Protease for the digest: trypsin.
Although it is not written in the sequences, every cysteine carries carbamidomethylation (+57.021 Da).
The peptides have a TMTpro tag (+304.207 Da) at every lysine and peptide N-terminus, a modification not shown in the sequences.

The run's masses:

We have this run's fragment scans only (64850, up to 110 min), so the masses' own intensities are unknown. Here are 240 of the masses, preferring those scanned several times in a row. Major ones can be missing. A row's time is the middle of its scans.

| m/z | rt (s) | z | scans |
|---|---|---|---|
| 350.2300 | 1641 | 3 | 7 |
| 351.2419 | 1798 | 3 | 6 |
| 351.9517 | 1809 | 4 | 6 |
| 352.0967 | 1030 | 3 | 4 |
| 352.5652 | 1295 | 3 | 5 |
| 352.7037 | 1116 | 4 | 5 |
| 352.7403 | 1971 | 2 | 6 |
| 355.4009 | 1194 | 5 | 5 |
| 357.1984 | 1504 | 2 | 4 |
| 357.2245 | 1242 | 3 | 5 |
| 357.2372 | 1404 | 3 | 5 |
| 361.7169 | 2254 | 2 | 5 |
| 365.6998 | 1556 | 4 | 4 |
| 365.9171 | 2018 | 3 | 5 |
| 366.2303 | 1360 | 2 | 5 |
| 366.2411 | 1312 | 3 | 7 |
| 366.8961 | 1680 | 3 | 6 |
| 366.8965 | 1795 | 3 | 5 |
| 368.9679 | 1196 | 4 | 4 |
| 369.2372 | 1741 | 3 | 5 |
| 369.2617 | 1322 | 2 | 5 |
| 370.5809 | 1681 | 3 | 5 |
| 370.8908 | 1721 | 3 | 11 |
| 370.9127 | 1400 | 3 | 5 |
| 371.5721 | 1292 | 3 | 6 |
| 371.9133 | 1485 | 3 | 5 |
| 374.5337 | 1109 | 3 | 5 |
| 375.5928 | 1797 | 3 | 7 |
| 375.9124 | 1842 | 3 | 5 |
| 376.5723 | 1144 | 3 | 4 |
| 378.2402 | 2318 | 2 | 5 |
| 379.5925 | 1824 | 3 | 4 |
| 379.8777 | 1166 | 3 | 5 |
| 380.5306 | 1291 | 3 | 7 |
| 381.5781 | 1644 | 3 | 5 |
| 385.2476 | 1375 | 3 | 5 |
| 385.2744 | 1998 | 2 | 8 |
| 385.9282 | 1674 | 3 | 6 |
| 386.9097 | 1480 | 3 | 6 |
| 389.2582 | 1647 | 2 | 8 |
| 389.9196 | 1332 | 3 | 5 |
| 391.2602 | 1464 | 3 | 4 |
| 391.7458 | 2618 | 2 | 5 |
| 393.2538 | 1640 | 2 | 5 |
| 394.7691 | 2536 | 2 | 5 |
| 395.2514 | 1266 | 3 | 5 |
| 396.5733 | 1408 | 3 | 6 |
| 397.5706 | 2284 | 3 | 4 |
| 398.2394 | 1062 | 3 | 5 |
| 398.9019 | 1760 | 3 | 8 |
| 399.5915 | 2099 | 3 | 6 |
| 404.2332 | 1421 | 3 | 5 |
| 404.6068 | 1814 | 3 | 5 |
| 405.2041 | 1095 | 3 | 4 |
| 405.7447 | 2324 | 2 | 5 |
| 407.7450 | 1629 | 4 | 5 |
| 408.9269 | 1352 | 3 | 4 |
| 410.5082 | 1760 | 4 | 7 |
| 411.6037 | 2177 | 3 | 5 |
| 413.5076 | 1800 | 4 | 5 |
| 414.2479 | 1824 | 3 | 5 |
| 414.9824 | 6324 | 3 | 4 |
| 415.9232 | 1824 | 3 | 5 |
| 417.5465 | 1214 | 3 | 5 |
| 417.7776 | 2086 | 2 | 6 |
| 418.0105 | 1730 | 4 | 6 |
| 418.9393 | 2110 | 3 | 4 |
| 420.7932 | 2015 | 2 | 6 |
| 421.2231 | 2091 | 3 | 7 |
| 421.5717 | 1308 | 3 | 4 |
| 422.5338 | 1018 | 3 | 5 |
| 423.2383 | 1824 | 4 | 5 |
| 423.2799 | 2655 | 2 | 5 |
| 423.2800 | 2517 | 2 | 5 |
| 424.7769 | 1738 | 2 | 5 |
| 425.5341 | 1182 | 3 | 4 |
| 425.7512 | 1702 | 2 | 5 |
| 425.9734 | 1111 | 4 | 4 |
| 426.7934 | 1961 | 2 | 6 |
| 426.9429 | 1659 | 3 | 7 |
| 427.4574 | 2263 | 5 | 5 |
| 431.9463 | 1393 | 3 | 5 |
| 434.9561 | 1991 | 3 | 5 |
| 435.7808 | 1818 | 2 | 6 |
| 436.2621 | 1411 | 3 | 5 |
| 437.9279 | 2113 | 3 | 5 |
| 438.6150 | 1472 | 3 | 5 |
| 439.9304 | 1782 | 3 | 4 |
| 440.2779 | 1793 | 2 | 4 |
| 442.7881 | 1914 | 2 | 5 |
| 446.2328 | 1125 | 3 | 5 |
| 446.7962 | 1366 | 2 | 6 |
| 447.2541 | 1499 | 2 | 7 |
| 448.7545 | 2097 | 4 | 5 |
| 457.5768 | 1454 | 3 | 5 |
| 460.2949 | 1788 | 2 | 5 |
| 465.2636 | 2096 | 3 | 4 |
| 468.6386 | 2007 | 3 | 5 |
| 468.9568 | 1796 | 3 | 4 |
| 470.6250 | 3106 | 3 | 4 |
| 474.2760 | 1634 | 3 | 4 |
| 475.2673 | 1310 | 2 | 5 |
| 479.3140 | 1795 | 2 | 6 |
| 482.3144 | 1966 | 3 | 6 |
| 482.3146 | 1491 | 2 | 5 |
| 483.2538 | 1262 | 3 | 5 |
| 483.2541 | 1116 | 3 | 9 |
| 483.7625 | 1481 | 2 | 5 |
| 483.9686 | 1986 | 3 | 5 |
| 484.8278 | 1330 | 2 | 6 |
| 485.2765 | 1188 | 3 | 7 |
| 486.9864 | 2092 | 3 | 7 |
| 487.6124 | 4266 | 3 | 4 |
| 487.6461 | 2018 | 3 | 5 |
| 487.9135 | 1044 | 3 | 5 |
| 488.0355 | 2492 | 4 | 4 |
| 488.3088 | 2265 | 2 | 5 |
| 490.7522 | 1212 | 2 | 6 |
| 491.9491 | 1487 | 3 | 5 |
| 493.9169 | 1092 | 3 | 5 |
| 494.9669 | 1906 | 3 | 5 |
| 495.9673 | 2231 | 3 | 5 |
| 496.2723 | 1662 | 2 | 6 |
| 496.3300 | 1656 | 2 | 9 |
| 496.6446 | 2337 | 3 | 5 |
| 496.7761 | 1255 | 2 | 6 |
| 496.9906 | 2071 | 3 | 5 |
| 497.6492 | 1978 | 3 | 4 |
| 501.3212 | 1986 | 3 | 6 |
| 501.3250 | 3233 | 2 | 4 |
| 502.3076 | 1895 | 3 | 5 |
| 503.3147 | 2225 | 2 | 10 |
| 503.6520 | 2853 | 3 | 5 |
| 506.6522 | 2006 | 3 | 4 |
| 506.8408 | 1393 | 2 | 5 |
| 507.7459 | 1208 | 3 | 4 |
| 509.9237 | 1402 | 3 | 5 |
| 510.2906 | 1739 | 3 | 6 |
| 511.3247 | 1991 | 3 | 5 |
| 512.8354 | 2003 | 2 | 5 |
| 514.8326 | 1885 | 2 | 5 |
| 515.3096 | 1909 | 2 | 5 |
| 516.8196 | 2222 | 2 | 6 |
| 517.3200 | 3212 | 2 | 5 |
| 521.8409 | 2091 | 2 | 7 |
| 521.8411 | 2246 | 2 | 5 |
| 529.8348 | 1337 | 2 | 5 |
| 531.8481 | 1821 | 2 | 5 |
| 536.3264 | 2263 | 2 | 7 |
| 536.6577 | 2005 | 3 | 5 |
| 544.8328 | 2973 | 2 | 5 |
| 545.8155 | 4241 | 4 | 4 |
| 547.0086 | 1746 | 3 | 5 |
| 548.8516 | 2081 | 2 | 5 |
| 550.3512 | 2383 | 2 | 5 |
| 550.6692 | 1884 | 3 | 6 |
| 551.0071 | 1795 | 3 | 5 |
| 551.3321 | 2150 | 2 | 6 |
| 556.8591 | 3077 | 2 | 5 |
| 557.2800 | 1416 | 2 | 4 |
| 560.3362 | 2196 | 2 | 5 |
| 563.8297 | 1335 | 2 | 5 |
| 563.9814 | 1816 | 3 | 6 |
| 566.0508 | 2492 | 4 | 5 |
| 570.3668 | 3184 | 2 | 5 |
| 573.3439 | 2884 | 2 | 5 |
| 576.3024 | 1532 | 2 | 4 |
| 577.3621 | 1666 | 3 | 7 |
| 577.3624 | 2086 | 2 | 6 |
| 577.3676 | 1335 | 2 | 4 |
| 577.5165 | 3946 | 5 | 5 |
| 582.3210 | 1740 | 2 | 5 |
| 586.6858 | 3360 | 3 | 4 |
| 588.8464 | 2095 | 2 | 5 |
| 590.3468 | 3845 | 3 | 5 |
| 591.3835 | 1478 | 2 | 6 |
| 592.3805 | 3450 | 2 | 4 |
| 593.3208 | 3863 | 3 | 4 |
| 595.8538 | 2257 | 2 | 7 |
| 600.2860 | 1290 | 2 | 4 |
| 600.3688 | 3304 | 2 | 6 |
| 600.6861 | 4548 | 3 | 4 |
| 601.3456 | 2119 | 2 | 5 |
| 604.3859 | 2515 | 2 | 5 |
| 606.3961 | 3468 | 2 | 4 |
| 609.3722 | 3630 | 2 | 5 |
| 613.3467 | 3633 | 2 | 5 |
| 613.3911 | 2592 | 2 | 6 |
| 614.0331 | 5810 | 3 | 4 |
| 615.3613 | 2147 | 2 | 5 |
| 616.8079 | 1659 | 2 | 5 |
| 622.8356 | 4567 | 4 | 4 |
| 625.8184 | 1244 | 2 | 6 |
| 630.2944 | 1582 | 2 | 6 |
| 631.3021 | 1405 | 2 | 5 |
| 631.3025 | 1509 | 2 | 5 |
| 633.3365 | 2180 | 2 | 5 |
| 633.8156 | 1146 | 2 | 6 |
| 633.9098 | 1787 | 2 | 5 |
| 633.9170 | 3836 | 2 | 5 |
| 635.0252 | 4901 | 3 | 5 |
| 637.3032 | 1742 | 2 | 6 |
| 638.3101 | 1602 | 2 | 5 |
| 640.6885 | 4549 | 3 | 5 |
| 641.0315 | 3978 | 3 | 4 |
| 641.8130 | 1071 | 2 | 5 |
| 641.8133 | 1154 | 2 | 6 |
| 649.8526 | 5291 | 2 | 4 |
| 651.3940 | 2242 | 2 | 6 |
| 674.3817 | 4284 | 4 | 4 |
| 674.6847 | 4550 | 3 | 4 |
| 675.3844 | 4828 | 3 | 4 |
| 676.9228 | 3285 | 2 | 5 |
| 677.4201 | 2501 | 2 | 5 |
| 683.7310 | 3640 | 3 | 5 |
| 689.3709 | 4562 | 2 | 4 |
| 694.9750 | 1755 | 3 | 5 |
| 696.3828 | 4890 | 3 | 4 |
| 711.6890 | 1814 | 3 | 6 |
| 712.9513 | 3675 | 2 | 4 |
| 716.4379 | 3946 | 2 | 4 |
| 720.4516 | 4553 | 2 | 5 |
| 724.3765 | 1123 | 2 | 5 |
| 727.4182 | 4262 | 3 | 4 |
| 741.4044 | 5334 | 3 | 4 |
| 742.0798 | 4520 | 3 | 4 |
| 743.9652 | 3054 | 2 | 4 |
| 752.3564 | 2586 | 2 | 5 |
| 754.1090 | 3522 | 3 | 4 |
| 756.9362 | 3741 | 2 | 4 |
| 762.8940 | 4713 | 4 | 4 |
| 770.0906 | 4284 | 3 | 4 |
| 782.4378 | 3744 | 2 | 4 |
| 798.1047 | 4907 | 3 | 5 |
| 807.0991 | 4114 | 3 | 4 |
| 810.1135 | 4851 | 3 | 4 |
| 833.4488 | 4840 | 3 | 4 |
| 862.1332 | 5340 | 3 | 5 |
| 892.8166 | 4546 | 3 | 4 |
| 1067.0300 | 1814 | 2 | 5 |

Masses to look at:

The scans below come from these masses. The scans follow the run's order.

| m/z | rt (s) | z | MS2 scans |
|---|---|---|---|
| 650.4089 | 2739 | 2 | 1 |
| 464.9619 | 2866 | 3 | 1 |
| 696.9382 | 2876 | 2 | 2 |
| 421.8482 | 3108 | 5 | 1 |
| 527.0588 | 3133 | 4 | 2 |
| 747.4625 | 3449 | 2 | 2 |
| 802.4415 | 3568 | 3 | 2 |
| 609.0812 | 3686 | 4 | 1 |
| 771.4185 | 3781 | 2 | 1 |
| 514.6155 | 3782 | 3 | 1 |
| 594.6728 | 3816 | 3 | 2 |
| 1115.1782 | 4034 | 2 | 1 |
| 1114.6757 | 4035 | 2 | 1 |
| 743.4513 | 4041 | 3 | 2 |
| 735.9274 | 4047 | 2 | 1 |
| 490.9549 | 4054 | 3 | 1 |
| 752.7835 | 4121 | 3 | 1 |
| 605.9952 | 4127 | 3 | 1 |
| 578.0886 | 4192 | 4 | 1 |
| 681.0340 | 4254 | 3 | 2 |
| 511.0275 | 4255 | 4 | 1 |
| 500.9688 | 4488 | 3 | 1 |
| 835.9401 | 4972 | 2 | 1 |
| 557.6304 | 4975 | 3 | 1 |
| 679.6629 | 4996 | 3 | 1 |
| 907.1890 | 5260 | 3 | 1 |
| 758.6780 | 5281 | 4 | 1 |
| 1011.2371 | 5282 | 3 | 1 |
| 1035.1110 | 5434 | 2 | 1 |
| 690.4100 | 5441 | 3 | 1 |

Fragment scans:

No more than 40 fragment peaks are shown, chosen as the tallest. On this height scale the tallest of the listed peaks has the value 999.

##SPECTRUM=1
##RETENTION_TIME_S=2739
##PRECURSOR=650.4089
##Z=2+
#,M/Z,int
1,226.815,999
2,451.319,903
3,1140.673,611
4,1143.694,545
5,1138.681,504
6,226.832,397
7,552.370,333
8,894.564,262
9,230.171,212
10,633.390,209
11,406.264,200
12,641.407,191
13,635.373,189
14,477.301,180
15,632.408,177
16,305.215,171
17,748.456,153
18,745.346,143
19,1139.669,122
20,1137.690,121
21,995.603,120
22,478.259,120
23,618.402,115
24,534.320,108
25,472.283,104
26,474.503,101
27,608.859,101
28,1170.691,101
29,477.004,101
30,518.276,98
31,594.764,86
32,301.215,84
Rank 1: TAGTLTK (fairly confident, 90%)
Matched peaks:
tag ion	305.215
b1	406.264
y1	451.319
b2	477.301
b3	534.320
y2	552.370
b4	635.373
parent-H2O++	641.407
b5	748.456
y6	894.564

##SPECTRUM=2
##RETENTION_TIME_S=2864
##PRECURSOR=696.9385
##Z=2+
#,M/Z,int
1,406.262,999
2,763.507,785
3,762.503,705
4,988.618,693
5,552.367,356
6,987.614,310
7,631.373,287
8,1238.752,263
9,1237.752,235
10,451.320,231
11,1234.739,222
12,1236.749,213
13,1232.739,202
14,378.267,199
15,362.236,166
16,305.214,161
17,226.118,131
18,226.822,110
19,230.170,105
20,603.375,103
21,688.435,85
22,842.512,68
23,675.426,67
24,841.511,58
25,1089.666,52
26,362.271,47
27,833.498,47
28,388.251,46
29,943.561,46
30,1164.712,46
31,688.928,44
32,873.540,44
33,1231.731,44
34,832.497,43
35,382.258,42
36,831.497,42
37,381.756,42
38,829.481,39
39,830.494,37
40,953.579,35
Rank 1: TPQPITK (fairly confident, 90%)
Matched peaks:
internal PQ	226.118
tag ion	305.214
a1	378.267
y4++	381.756
b1	406.262
y1	451.320
y2	552.367
a3	603.375
b3	631.373
y4	762.503
b5	841.511
y5-NH3	873.540
y6	987.614

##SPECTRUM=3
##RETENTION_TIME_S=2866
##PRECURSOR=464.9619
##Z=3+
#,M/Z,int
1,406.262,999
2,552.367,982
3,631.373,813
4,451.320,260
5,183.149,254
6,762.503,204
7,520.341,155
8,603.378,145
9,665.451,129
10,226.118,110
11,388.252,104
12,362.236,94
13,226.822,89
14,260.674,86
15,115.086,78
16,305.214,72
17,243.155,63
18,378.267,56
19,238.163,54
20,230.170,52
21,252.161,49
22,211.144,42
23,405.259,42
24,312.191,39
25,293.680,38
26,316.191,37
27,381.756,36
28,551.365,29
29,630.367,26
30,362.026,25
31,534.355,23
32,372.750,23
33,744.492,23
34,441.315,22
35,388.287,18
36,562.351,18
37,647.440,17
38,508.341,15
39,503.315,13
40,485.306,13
Same neutral mass as scan 2, in a different charge state and at about the same time. The peaks in common include scan 2's b1, b3, y1, y2, y4 and y4++.
Rank 1: TPQPITK (confident, 99%)
Matched peaks:
internal PI-CO	183.149
internal PI	211.144
internal PQ	226.118
tag ion	305.214
internal PIT	312.191
y4-H2O++	372.750
a1	378.267
y4++	381.756
b1	406.262
y1	451.320
b2-H2O	485.306
b2	503.315
y2-H2O	534.355
y2	552.367
a3	603.378
b3	631.373
y3-H2O	647.440
y3	665.451
y4-H2O	744.492
y4	762.503

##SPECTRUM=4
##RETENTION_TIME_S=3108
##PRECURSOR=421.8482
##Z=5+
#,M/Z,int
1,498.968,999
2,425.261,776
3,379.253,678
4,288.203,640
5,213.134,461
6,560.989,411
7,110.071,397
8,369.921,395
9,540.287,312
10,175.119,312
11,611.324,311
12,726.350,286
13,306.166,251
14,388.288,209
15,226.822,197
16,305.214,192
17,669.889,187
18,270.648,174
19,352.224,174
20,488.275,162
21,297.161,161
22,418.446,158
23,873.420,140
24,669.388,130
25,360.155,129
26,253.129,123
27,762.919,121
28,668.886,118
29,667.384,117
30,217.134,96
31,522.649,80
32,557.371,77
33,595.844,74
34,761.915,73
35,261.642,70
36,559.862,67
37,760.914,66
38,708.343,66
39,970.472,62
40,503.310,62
Rank 1: RLEKPFDADHLR (confident, 99%)
Matched peaks:
immonium H	110.071
y1	175.119
y3++	213.134
y4-H2O++	261.642
y4++	270.648
y2	288.203
y5-H2O++	297.161
tag ion	305.214
y5++	306.166
b3++	352.224
internal PFD	360.155
b4+++	379.253
parent-NH3^5	418.446
y3	425.261
b7+++	498.968
b8+++	522.649
y4	540.287
b2-NH3	557.371
b4-NH3++	559.862
b9+++	560.989
y5	611.324
y6-H2O	708.343
y6	726.350
y7	873.420
y8	970.472

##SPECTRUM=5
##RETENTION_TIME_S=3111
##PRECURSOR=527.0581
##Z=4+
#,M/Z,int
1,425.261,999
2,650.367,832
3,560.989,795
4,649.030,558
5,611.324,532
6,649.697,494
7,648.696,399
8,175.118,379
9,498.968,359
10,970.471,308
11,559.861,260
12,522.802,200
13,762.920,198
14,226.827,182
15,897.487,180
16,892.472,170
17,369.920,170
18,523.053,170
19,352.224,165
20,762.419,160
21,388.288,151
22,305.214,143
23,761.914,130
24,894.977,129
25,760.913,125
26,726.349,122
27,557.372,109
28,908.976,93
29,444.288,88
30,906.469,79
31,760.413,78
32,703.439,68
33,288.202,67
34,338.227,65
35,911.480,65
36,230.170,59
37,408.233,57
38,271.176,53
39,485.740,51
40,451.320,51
Same neutral mass as scan 4, in a different charge state and at about the same time. The peaks in common include scan 4's b7+++, b9+++, y1, y2, y3, y5, y6 and y8.
Rank 1: RLEKPFDADHLR (confident, 99%)
Matched peaks:
y1	175.118
y2-NH3	271.176
y2	288.202
tag ion	305.214
b3++	352.224
y3-NH3	408.233
y3	425.261
y8++	485.740
b7+++	498.968
parent-NH3++++	522.802
parent-NH3++++ isotope	523.053
b2-NH3	557.372
b4-NH3++	559.861
b9+++	560.989
y5	611.324
b3	703.439
y6	726.349
y8	970.471

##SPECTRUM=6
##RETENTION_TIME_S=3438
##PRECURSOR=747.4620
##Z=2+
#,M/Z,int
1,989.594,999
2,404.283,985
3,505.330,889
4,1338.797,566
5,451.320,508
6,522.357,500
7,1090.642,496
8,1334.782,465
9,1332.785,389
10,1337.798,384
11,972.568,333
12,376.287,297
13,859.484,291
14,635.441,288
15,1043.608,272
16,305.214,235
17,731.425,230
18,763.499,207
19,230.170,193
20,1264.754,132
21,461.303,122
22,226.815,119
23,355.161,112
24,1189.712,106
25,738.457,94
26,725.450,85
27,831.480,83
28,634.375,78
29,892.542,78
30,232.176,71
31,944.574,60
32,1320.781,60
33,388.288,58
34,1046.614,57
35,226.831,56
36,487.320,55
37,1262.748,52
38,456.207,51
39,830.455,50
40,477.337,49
Rank 1: VTPEQLAK (confident, 99%)
Matched peaks:
tag ion	305.214
internal PEQ	355.161
a1	376.287
b1	404.283
y1	451.320
internal TPEQ	456.207
a2	477.337
b2-H2O	487.320
b2	505.330
y2	522.357
y3	635.441
b4	731.425
parent-H2O++	738.457
y4	763.499
b5	859.484
y5	892.542
a6	944.574
b6	972.568
y6	989.594
b7	1043.608
y7	1090.642

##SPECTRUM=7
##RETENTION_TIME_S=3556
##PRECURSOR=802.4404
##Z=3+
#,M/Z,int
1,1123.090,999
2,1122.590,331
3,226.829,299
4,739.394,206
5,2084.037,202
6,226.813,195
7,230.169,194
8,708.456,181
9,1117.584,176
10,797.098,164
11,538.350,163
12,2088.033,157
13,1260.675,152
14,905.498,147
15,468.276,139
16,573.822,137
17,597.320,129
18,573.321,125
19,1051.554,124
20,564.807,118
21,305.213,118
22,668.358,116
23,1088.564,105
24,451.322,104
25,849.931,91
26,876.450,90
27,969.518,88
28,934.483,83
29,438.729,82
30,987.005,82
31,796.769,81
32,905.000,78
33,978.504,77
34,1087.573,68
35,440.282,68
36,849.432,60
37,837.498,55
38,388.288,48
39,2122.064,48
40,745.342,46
Rank 1: YEAAHLRPYYEGLSK (confident, 99%)
Matched peaks:
tag ion	305.213
b5++	438.729
a1	440.282
y1	451.322
b1	468.276
y2	538.350
b7-NH3++	564.807
b7++	573.321
b7++ isotope	573.822
b2	597.320
b3	668.358
y4	708.456
b4	739.394
parent-NH3+++	796.769
parent-NH3+++ isotope	797.098
y5	837.498
b11++	849.432
b11++ isotope	849.931
b5	876.450
y13++	905.000
y13++ isotope	905.498
b13++	934.483
y14++	969.518
y8	1260.675

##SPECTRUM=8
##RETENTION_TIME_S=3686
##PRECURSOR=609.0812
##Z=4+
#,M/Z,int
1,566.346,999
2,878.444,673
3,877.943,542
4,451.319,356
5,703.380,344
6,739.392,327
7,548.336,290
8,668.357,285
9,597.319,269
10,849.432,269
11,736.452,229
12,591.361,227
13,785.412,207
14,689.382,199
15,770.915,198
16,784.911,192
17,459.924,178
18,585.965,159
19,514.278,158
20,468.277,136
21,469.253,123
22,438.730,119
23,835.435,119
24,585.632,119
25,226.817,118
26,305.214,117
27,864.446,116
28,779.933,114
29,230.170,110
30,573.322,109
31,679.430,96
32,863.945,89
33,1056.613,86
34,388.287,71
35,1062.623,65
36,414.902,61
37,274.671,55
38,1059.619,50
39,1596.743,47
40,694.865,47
Relative to scan 7, the neutral mass is about 28.00 Da heavier. The peaks in common include that scan's b1, b2, b3, b4, b5++, b7++, b11++ and y1. Shifted by that mass: that scan's y2 to 566.346, y4 to 736.452.
Rank 1: YEAAHLRPYYEGLS(+27.99)K (fairly confident, 90%)
Matched peaks:
y2-H2O++	274.671
tag ion	305.214
b8+++	414.902
b5++	438.730
y1	451.319
b1	468.277
b9+++	469.253
y2-H2O	548.336
y2	566.346
b7++	573.322
b12+++	585.632
b12+++ isotope	585.965
b2	597.319
b3	668.357
y3	679.430
b9-NH3++	694.865
b9++	703.380
y4	736.452
b4	739.392
y10-NH3++	770.915
b10++	784.911
b10++ isotope	785.412
b11++	849.432
b12++	877.943
b12++ isotope	878.444

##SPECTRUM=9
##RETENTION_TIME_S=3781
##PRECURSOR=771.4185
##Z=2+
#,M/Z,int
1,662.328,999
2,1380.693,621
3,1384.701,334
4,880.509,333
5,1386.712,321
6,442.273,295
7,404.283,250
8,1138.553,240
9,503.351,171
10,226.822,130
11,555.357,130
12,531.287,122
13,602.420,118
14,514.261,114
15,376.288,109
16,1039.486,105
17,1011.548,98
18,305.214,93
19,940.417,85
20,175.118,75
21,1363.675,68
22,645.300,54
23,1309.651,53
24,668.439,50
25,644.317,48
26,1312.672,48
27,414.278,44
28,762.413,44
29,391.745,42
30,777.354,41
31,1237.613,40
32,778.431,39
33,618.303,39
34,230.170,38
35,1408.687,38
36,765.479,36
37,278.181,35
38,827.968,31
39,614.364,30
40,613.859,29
Rank 1: VVVYDMPGTTR (confident, 99%)
Matched peaks:
y1	175.118
tag ion	305.214
a1	376.288
b1	404.283
b2	503.351
y5-NH3	514.261
y5	531.287
b3	602.420
y6-H2O	644.317
y6-NH3	645.300
y6	662.328
parent-H2O++	762.413
b4	765.479
y7	777.354
b5	880.509
y8	940.417
b6	1011.548
y9	1039.486
y10	1138.553

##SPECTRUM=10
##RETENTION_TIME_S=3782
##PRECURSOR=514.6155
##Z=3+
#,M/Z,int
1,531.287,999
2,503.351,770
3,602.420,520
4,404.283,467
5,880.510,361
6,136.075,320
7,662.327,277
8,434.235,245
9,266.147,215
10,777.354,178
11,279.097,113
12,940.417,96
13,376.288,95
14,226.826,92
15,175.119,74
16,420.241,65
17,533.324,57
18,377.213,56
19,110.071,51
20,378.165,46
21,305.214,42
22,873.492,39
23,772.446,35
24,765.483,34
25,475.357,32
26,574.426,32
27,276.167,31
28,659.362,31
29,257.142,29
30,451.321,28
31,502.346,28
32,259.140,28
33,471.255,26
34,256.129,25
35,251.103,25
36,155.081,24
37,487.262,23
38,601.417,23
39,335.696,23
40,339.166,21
Same neutral mass as scan 9, in a different charge state and at about the same time. Shared peaks include scan 9's b3, b4, b5, y1, y5, y6, y7 and y8.
Rank 1: VVVYDMPGTTR (confident, 99%)
Matched peaks:
immonium Y	136.075
internal PG	155.081
y1	175.119
internal YD-CO	251.103
internal PGT	256.129
y5-H2O++	257.142
y2-NH3	259.140
y5++	266.147
y2	276.167
internal YD	279.097
tag ion	305.214
a1	376.288
y3	377.213
internal VYD	378.165
b1	404.283
y4	434.235
a2	475.357
b2	503.351
y5	531.287
a3	574.426
b3	602.420
y6	662.327
b4	765.483
y7	777.354
b5	880.510
y8	940.417

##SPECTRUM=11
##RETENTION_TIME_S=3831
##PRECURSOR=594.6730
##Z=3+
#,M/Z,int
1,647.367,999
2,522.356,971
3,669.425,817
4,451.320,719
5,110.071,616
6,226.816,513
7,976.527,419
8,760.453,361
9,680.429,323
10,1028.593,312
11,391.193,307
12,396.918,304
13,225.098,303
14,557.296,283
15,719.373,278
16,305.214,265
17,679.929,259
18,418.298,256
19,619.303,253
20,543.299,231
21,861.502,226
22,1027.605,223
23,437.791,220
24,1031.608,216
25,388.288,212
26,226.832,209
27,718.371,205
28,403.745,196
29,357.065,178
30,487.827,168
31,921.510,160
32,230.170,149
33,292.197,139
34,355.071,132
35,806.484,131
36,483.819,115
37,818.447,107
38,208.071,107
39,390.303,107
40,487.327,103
Rank 1: INDLTN(+0.98)HFAK (confident, 99%)
Matched peaks:
immonium H	110.071
tag ion	305.214
a1	390.303
y4++	403.745
b1	418.298
y1	451.320
y2	522.356
b7++	557.296
b3	647.367
y3	669.425
b4	760.453
y4	806.484
b5	861.502
y5	921.510
b6	976.527

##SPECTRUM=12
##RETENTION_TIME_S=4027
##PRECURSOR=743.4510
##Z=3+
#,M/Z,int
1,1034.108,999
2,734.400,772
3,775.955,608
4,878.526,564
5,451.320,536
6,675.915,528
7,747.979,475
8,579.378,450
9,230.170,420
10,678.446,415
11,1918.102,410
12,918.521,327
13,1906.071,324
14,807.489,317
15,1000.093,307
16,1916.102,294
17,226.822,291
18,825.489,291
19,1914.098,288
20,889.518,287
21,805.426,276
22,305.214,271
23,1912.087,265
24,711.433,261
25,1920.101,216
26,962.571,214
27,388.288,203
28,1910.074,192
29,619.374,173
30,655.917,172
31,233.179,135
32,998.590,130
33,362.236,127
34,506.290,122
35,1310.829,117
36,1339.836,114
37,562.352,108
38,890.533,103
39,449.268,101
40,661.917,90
Rank 1: GSGIDALKAEVQK (confident, 99%)
Matched peaks:
tag ion	305.214
b1	362.236
b2	449.268
y1	451.320
b3	506.290
y2-NH3	562.352
y2	579.378
b4	619.374
y6++	655.917
b8++	675.915
y3	678.446
b9++	711.433
b5	734.400
y8++	747.979
b10++	775.955
y4	807.489
b11++	825.489
y5	878.526
b12++	889.518
b7	918.521
y6	1310.829

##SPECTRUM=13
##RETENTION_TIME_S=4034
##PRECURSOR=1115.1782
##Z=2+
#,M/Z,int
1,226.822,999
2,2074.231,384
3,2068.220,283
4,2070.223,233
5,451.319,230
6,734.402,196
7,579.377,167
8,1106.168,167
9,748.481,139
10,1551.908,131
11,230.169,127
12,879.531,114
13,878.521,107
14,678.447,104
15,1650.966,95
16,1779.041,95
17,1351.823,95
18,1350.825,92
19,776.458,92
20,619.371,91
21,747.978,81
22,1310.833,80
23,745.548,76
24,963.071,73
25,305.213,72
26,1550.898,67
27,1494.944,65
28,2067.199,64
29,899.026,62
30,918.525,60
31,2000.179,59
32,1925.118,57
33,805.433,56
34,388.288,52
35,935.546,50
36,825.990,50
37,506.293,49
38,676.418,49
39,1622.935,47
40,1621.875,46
Rank 1: GSGIDALKAEVQK with an M+1 precursor (confident, 99%)
Matched peaks:
tag ion	305.213
y1	451.319
b3	506.293
y2	579.377
b4	619.371
y3	678.447
b5	734.402
y8++	747.978
y8++ isotope	748.481
b6	805.433
y5	878.521
y5 isotope	879.531
b7	918.525
parent-NH3++	1106.168
y6	1310.833
b8	1350.825
b8 isotope	1351.823
y8	1494.944
b10	1550.898
b10 isotope	1551.908

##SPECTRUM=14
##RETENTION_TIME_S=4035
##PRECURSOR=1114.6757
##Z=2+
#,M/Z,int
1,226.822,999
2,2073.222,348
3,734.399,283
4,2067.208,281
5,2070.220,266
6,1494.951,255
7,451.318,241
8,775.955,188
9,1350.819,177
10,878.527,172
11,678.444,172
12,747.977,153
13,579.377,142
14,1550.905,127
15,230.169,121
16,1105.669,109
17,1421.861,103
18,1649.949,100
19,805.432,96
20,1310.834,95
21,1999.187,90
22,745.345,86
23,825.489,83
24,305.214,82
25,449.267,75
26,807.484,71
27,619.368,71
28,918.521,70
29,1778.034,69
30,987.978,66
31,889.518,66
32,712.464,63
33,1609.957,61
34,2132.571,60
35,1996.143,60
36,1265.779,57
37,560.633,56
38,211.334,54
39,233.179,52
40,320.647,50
The same neutral mass as scan 12, in a different charge state and at about the same time. The peaks in common include that scan's b12++, y1, y2, y3, y4, y5, y6 and y8++.
Rank 1: GSGIDALKAEVQK (confident, 99%)
Matched peaks:
tag ion	305.214
b2	449.267
y1	451.318
y2	579.377
b4	619.368
y3	678.444
y7++	712.464
b5	734.399
y8++	747.977
b10++	775.955
b6	805.432
y4	807.484
b11++	825.489
y5	878.527
b12++	889.518
b7	918.521
parent-H2O++	1105.669
y6	1310.834
b8	1350.819
b9	1421.861
y8	1494.951
b10	1550.905
y9	1609.957
b11	1649.949
b12	1778.034

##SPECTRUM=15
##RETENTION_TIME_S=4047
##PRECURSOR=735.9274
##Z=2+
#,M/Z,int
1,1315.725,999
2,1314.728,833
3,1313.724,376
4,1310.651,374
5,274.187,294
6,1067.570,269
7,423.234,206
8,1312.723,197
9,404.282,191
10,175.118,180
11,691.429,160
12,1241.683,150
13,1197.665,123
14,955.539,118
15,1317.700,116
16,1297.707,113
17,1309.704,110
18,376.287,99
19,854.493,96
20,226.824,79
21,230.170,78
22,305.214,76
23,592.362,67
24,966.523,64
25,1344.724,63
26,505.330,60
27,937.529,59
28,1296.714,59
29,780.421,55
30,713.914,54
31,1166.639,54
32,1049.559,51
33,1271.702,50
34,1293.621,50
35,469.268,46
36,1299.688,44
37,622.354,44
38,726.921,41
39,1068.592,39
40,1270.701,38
Rank 1: VTSVYTLEVR (confident, 99%)
Matched peaks:
y1	175.118
y2	274.187
tag ion	305.214
a1	376.287
b1	404.282
b2	505.330
b3	592.362
b4	691.429
parent-H2O++	726.921
y6	780.421
b5	854.493
b6-H2O	937.529
b6	955.539
y8	966.523
y9-H2O	1049.559
y9	1067.570
b8	1197.665

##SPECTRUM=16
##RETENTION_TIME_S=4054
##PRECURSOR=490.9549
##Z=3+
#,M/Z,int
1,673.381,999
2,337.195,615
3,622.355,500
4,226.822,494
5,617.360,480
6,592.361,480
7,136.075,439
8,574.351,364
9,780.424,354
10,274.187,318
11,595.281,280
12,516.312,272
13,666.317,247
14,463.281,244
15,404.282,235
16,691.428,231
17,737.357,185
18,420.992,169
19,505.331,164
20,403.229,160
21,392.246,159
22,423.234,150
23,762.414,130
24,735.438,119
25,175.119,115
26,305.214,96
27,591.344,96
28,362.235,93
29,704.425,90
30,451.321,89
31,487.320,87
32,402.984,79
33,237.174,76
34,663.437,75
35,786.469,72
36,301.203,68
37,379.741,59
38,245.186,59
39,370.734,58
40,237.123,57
The same neutral mass as scan 15, in a different charge state and at about the same time. Recurring here: scan 15's b1, b2, b3, b4, y1, y2 and y6.
Rank 1: VTSVYTLEVR (confident, 99%)
Matched peaks:
immonium Y	136.075
y1	175.119
y2	274.187
tag ion	305.214
y3	403.229
b1	404.282
b2-H2O	487.320
b2	505.331
y4	516.312
b3-H2O	574.351
b3	592.361
y5	617.360
a4	663.437
b4	691.428
y6-H2O	762.414
y6	780.424
Probably mixed in: SVMLAAGDTFR [z=3] - y3 423.234, y5 595.281, b3 622.355, y6 666.317, b4 735.438, y7 737.357

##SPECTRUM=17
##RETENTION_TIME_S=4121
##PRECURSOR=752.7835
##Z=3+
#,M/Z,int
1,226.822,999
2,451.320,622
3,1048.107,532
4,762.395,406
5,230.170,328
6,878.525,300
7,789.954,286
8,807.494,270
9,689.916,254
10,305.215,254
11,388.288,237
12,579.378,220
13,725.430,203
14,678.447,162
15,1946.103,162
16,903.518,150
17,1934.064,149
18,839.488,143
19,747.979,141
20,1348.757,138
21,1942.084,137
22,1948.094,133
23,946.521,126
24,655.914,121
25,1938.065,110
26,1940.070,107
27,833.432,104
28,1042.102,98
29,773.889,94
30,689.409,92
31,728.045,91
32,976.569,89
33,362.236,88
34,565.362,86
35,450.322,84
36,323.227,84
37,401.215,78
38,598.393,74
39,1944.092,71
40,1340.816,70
Relative to scan 14, the neutral mass is about 27.99 Da heavier. The peaks in common include that scan's y1, y2, y3, y4, y5 and y8++. Shifted by that mass, divided by the ion's charge: scan 14's b5 to 762.395, b6 to 833.432, b7 to 946.521, b10++ to 789.954, b11++ to 839.488.
Rank 1: GS(+27.99)GIDALKAEVQK (fairly confident, 85%)
Matched peaks:
tag ion	305.215
b1	362.236
y1	451.320
y2	579.378
y6++	655.914
y3	678.447
b8++	689.916
b9++	725.430
y8++	747.979
b5	762.395
b10++	789.954
y4	807.494
b6	833.432
b11++	839.488
y5	878.525
b12++	903.518
b7	946.521

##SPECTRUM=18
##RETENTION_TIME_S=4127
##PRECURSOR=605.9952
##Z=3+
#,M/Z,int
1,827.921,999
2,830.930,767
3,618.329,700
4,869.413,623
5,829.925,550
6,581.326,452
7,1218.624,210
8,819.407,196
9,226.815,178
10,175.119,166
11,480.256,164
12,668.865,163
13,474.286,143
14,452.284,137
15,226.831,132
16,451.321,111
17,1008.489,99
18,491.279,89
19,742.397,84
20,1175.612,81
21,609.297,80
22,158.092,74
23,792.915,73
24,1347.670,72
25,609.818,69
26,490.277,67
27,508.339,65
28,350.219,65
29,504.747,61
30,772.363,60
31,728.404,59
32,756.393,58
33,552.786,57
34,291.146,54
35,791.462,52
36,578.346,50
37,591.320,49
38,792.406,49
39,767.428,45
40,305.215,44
Rank 1: FEPIRPYEFTGR (confident, 99%)
Matched peaks:
y1-NH3	158.092
y1	175.119
tag ion	305.215
b1	452.284
b5++	474.286
y4	480.256
y8-NH3++	504.747
b2	581.326
y5	609.297
y10-NH3++	609.818
y10++	618.329
b8++	668.865
b9++	742.397
y6	772.363
b4	791.462
b10++	792.915
y7	869.413
y8-NH3	1008.489
y10-NH3	1218.624
y11-NH3	1347.670

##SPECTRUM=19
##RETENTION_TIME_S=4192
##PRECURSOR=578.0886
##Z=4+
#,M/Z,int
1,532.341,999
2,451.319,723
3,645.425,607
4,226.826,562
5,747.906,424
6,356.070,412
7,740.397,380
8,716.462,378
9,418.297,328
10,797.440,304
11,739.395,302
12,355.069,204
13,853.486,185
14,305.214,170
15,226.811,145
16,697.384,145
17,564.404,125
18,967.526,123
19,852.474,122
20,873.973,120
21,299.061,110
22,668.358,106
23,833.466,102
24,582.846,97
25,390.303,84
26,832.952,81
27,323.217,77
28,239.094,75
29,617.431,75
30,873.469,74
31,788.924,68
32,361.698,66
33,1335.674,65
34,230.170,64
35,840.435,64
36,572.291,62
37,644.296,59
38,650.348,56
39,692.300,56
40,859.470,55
Rank 1: LNLAVTNDRVESELK (confident, 99%)
Matched peaks:
tag ion	305.214
a1	390.303
b1	418.297
y1	451.319
b2	532.341
y2	564.404
y7++	582.846
a3	617.431
b3	645.425
y9++	697.384
b4	716.462
y10-NH3++	739.395
y10++	747.906
y11-NH3++	788.924
y11++	797.440
y12++	832.952
b13++	873.469
b13++ isotope	873.973

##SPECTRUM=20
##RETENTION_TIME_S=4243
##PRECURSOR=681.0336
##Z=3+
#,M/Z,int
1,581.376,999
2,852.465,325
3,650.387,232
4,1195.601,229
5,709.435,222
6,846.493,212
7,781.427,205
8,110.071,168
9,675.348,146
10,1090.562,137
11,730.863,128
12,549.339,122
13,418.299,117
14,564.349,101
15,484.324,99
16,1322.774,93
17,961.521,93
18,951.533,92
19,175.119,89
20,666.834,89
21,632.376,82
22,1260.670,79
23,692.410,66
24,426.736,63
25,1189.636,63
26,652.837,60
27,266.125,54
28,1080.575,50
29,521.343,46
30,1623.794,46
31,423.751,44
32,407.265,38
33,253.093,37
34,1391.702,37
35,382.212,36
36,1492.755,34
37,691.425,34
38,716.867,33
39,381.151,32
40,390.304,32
Rank 1: IMTMAVEDHQPPLVR (confident, 99%)
Matched peaks:
immonium H	110.071
y1	175.119
internal DH	253.093
internal HQ	266.125
internal DHQ	381.151
a1	390.304
internal PPLV	407.265
b1	418.299
y7++	423.751
y4	484.324
a2	521.343
b2	549.339
y5-NH3	564.349
y5	581.376
b3-H2O	632.376
b3	650.387
b9++	666.834
y6-NH3	692.410
y6	709.435
b10++	730.863
b4	781.427
y7	846.493
b5	852.465
b6	951.533
y8	961.521
b7	1080.575
y9	1090.562
y10	1189.636
b8	1195.601
y11	1260.670
y12	1391.702
y13	1492.755
y14	1623.794

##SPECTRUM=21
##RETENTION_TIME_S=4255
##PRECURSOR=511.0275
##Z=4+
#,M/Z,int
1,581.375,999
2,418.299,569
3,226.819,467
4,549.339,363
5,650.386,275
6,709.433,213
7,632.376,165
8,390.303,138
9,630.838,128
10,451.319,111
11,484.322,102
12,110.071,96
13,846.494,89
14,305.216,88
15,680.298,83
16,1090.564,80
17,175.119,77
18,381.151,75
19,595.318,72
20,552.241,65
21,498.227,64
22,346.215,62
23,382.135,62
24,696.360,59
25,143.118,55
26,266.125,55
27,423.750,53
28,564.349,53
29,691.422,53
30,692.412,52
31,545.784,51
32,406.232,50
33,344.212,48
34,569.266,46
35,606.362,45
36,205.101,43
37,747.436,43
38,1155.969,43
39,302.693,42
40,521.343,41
Same neutral mass as scan 20, in a different charge state and at about the same time. Shared peaks include that scan's b3, y1, y4, y5, y6, y7, y7++ and y9.
Rank 1: IMTMAVEDHQPPLVR (confident, 99%)
Matched peaks:
immonium H	110.071
y1	175.119
internal HQ	266.125
tag ion	305.216
internal DHQ	381.151
internal EDH	382.135
a1	390.303
b1	418.299
y7++	423.750
y4	484.322
a2	521.343
y9++	545.784
b2	549.339
y5-NH3	564.349
y5	581.375
y10++	595.318
y11++	630.838
b3-H2O	632.376
b3	650.386
y6-NH3	692.412
y12++	696.360
y6	709.433
y7	846.494
y9	1090.564

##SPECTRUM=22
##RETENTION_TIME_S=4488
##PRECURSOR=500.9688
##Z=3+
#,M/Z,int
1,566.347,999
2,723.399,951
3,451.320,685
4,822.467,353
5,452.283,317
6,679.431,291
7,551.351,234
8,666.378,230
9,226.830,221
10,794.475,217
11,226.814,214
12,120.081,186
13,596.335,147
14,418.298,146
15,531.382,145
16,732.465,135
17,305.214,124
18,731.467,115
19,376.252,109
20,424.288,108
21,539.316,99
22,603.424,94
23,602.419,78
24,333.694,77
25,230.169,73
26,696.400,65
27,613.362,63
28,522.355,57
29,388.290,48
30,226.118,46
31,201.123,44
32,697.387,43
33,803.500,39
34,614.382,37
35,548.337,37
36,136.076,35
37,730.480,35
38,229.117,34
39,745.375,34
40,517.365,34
Rank 1: FVN(+0.98)GVLDK (confident, 99%)
Matched peaks:
immonium F	120.081
internal LD-CO	201.123
internal LD	229.117
tag ion	305.214
a1	424.288
y1	451.320
b1	452.283
y2-H2O	548.337
b2	551.351
y2	566.347
b3	666.378
y3	679.431
b4	723.399
a5	794.475
b5	822.467

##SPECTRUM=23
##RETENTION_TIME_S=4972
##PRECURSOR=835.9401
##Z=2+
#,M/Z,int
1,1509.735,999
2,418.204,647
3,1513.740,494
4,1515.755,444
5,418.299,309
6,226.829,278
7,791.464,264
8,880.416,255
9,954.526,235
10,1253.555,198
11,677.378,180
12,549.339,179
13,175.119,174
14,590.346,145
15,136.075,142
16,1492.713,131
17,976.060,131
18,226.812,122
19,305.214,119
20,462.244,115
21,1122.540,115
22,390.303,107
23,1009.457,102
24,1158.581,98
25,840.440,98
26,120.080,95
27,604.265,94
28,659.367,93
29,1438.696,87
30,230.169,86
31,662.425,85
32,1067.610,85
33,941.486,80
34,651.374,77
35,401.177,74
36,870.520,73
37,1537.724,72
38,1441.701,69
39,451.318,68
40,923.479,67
Rank 1: LMLEYIADNER (confident, 99%)
Matched peaks:
immonium Y	136.075
y1	175.119
tag ion	305.214
a1	390.303
y3-NH3	401.177
y3	418.204
b1	418.299
b2	549.339
y5	604.265
b3	662.425
b4	791.464
y7	880.416
b5	954.526
y8	1009.457
b6	1067.610
y9	1122.540
Probably mixed in: DGISYTFSIVPNALGKDDEVRK [z=4] - y1 451.318, b3 590.346, b4 677.378, b5 840.440, b6 941.486

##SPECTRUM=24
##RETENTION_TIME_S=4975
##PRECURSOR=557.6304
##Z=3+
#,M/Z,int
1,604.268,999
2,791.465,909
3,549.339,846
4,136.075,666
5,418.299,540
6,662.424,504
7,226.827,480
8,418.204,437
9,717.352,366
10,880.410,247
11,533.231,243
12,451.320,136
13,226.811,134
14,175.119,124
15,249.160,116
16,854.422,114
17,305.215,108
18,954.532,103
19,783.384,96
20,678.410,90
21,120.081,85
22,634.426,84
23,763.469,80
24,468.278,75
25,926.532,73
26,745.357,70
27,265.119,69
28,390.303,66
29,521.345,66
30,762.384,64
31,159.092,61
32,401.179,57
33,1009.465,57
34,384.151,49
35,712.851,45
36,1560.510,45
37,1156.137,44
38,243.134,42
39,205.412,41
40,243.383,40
Same neutral mass as scan 23, at another charge and at about the same time. Shared peaks include scan 23's b3, b4, b5, y1, y3, y5, y7 and y8.
Rank 1: LMLEYIADNER (confident, 99%)
Matched peaks:
immonium Y	136.075
y1	175.119
internal LE	243.134
tag ion	305.215
a1	390.303
y3-NH3	401.179
y3	418.204
b1	418.299
a2	521.345
y4	533.231
b2	549.339
y5	604.268
a3	634.426
b3	662.424
y6	717.352
a4	763.469
b4	791.465
y7	880.410
a5	926.532
b5	954.532
y8	1009.465

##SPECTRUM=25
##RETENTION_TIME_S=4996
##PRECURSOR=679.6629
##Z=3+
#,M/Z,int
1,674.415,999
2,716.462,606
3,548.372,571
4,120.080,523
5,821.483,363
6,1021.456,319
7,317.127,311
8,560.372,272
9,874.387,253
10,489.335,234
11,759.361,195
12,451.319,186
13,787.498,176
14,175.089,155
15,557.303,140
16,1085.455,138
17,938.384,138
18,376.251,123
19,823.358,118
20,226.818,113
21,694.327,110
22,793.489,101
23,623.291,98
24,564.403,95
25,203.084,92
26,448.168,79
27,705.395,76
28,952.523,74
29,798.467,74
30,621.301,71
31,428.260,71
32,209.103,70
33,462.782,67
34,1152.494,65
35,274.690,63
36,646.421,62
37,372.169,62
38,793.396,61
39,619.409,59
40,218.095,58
Rank 1: ALANFMFDSDEAM(+15.99)VR (confident, 99%)
Matched peaks:
immonium F	120.080
b1	376.251
y4-CH4SO	428.260
b2	489.335
y5-CH4SO	557.303
b3	560.372
y5	621.301
a4	646.421
b4	674.415
y7-CH4SO	759.361
a5	793.489
b5	821.483
y7	823.358
y8-CH4SO	874.387
y8	938.384
b6	952.523
y9-CH4SO	1021.456
y9	1085.455
y10-CH4SO	1152.494

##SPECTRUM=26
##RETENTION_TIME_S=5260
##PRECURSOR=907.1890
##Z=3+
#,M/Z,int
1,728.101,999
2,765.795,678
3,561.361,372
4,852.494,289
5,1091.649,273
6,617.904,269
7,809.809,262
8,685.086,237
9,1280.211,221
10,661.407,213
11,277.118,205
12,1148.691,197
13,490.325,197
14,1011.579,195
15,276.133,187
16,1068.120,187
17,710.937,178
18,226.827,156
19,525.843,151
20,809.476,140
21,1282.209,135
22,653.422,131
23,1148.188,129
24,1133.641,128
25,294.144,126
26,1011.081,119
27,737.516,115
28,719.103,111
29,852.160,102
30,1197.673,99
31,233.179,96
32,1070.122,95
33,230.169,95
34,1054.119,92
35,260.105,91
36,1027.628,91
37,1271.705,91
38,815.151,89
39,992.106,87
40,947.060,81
Rank 1: KIEAALADKEAELMQF (confident, 99%)
Matched peaks:
y2-H2O	276.133
y2-NH3	277.118
y2	294.144
b3++	490.325
b4++	525.843
b5++	561.361
b6++	617.904
b7++	653.422
b8++	710.937
b1	737.516
b12++	1091.649
b13++	1148.188
b13++ isotope	1148.691

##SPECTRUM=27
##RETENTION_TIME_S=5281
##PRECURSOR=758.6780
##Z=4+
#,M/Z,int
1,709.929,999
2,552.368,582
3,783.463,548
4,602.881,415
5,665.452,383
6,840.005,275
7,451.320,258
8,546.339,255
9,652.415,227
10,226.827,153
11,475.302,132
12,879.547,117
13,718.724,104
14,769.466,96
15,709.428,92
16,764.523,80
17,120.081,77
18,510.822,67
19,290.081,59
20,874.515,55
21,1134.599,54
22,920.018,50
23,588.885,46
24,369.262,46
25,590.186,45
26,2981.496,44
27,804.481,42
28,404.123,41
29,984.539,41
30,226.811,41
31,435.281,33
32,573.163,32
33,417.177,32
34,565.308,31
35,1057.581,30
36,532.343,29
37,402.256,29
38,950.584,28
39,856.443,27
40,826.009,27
Rank 1: KPDAALVDFLCENADVITK (confident, 99%)
Matched peaks:
immonium F	120.081
internal CE	290.081
b1++	369.262
internal CEN	404.123
y1	451.320
b3++	475.302
b4++	510.822
b5++	546.339
y2	552.368
b6++	602.881
b7++	652.415
y3	665.452
b8++	709.929
y4	764.523
b9++	783.463
b10++	840.005
y5	879.547
b11++	920.018
y6	950.584
b12++	984.539
b15++	1134.599

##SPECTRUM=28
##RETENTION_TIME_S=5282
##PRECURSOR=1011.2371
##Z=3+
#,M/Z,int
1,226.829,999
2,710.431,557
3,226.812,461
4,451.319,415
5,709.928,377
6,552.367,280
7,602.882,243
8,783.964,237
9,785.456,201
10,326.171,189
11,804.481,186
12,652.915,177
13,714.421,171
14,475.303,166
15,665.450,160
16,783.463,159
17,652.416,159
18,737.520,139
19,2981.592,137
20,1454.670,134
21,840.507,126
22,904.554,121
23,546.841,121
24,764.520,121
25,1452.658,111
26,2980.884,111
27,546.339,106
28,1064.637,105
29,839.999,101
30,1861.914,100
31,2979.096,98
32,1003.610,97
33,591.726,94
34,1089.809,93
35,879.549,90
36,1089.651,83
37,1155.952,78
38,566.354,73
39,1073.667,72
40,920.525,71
Same neutral mass as scan 27, in a different charge state and at about the same time. Shared peaks include scan 27's b8++, b9++, b10++, y1, y2, y3, y4 and y5.
Rank 1: KPDAALVDFLCENADVITK (confident, 99%)
Matched peaks:
y1	451.319
b3++	475.303
b5++	546.339
b5++ isotope	546.841
y2	552.367
b6++	602.882
b7++	652.416
b7++ isotope	652.915
y3	665.450
b8++	709.928
b8++ isotope	710.431
b1	737.520
y4	764.520
b9++	783.463
b9++ isotope	783.964
b10++	839.999
b10++ isotope	840.507
y5	879.549
b4-NH3	1003.610
y7	1064.637
b5-H2O	1073.667

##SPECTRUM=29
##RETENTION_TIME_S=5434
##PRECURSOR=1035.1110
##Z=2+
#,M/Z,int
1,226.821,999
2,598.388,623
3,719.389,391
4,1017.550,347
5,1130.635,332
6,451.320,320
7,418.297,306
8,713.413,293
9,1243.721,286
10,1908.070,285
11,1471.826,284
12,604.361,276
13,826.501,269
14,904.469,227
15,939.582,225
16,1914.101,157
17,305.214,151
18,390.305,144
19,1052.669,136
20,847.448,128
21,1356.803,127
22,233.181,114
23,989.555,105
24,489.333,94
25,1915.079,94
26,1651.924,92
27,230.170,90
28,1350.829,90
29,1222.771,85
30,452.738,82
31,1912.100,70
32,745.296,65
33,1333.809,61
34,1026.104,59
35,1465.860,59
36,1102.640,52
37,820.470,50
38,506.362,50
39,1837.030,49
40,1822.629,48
Rank 1: IADDQGLLLLDFK (confident, 99%)
Matched peaks:
tag ion	305.214
a1	390.305
b1	418.297
y1	451.320
b2	489.333
y2	598.388
b3	604.361
y3	713.413
b4	719.389
y4	826.501
b5	847.448
b6	904.469
y5	939.582
a7	989.555
b7	1017.550
parent-H2O++	1026.104
y6	1052.669
a8	1102.640
b8	1130.635
y8	1222.771
b9	1243.721
y9-NH3	1333.809
y9	1350.829
b10	1356.803
y10	1465.860
b11	1471.826
y12	1651.924

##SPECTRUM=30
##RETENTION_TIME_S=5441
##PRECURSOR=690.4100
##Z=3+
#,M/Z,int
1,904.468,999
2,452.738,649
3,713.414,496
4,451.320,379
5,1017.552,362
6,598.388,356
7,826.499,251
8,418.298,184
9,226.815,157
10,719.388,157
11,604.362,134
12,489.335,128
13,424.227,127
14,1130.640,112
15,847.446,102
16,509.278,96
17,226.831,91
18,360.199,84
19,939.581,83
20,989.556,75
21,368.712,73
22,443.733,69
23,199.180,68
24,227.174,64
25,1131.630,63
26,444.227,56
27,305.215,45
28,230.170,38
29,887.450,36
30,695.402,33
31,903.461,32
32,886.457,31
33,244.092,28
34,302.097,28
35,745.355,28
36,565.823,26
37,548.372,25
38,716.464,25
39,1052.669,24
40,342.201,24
The same neutral mass as scan 29, in a different charge state and at about the same time. Shared peaks include that scan's b7, b8, y1, y2, y3, y4, y5 and y6.
Rank 1: IADDQGLLLLDFK (confident, 99%)
Matched peaks:
internal LL-CO	199.180
internal LL	227.174
internal DQ	244.092
internal ADD	302.097
tag ion	305.215
internal LLD	342.201
b1	418.298
y1	451.320
b2	489.335
y2	598.388
b3	604.362
y3-H2O	695.402
y3	713.414
b4	719.388
y4	826.499
b5	847.446
b6-H2O	886.457
b6-NH3	887.450
b6	904.468
y5	939.581
a7	989.556
b7	1017.552
y6	1052.669
b8	1130.640

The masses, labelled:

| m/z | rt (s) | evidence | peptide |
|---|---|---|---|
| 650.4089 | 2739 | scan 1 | TAGTLTK |
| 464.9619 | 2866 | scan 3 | TPQPITK |
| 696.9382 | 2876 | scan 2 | TPQPITK |
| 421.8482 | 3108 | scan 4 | RLEKPFDADHLR |
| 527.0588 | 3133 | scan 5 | RLEKPFDADHLR |
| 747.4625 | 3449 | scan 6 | VTPEQLAK |
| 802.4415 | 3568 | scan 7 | YEAAHLRPYYEGLSK |
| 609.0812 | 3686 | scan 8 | YEAAHLRPYYEGLS(+27.99)K |
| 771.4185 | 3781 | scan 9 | VVVYDMPGTTR |
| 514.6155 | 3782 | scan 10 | VVVYDMPGTTR |
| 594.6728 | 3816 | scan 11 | INDLTN(+0.98)HFAK |
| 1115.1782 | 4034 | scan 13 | GSGIDALKAEVQK with an M+1 precursor |
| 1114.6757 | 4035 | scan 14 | GSGIDALKAEVQK |
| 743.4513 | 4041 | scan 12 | GSGIDALKAEVQK |
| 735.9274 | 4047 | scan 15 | VTSVYTLEVR |
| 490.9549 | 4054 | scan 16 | VTSVYTLEVR |
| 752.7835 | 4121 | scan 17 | GS(+27.99)GIDALKAEVQK |
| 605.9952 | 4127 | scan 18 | FEPIRPYEFTGR |
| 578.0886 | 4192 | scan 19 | LNLAVTNDRVESELK |
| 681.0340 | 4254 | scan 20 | IMTMAVEDHQPPLVR |
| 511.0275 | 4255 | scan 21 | IMTMAVEDHQPPLVR |
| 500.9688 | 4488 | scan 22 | FVN(+0.98)GVLDK |
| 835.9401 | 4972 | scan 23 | LMLEYIADNER |
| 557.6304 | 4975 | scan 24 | LMLEYIADNER |
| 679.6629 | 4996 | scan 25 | ALANFMFDSDEAM(+15.99)VR |
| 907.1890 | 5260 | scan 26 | KIEAALADKEAELMQF |
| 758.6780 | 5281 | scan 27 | KPDAALVDFLCENADVITK |
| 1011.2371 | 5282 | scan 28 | KPDAALVDFLCENADVITK |
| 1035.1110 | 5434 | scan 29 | IADDQGLLLLDFK |
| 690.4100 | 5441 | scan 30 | IADDQGLLLLDFK |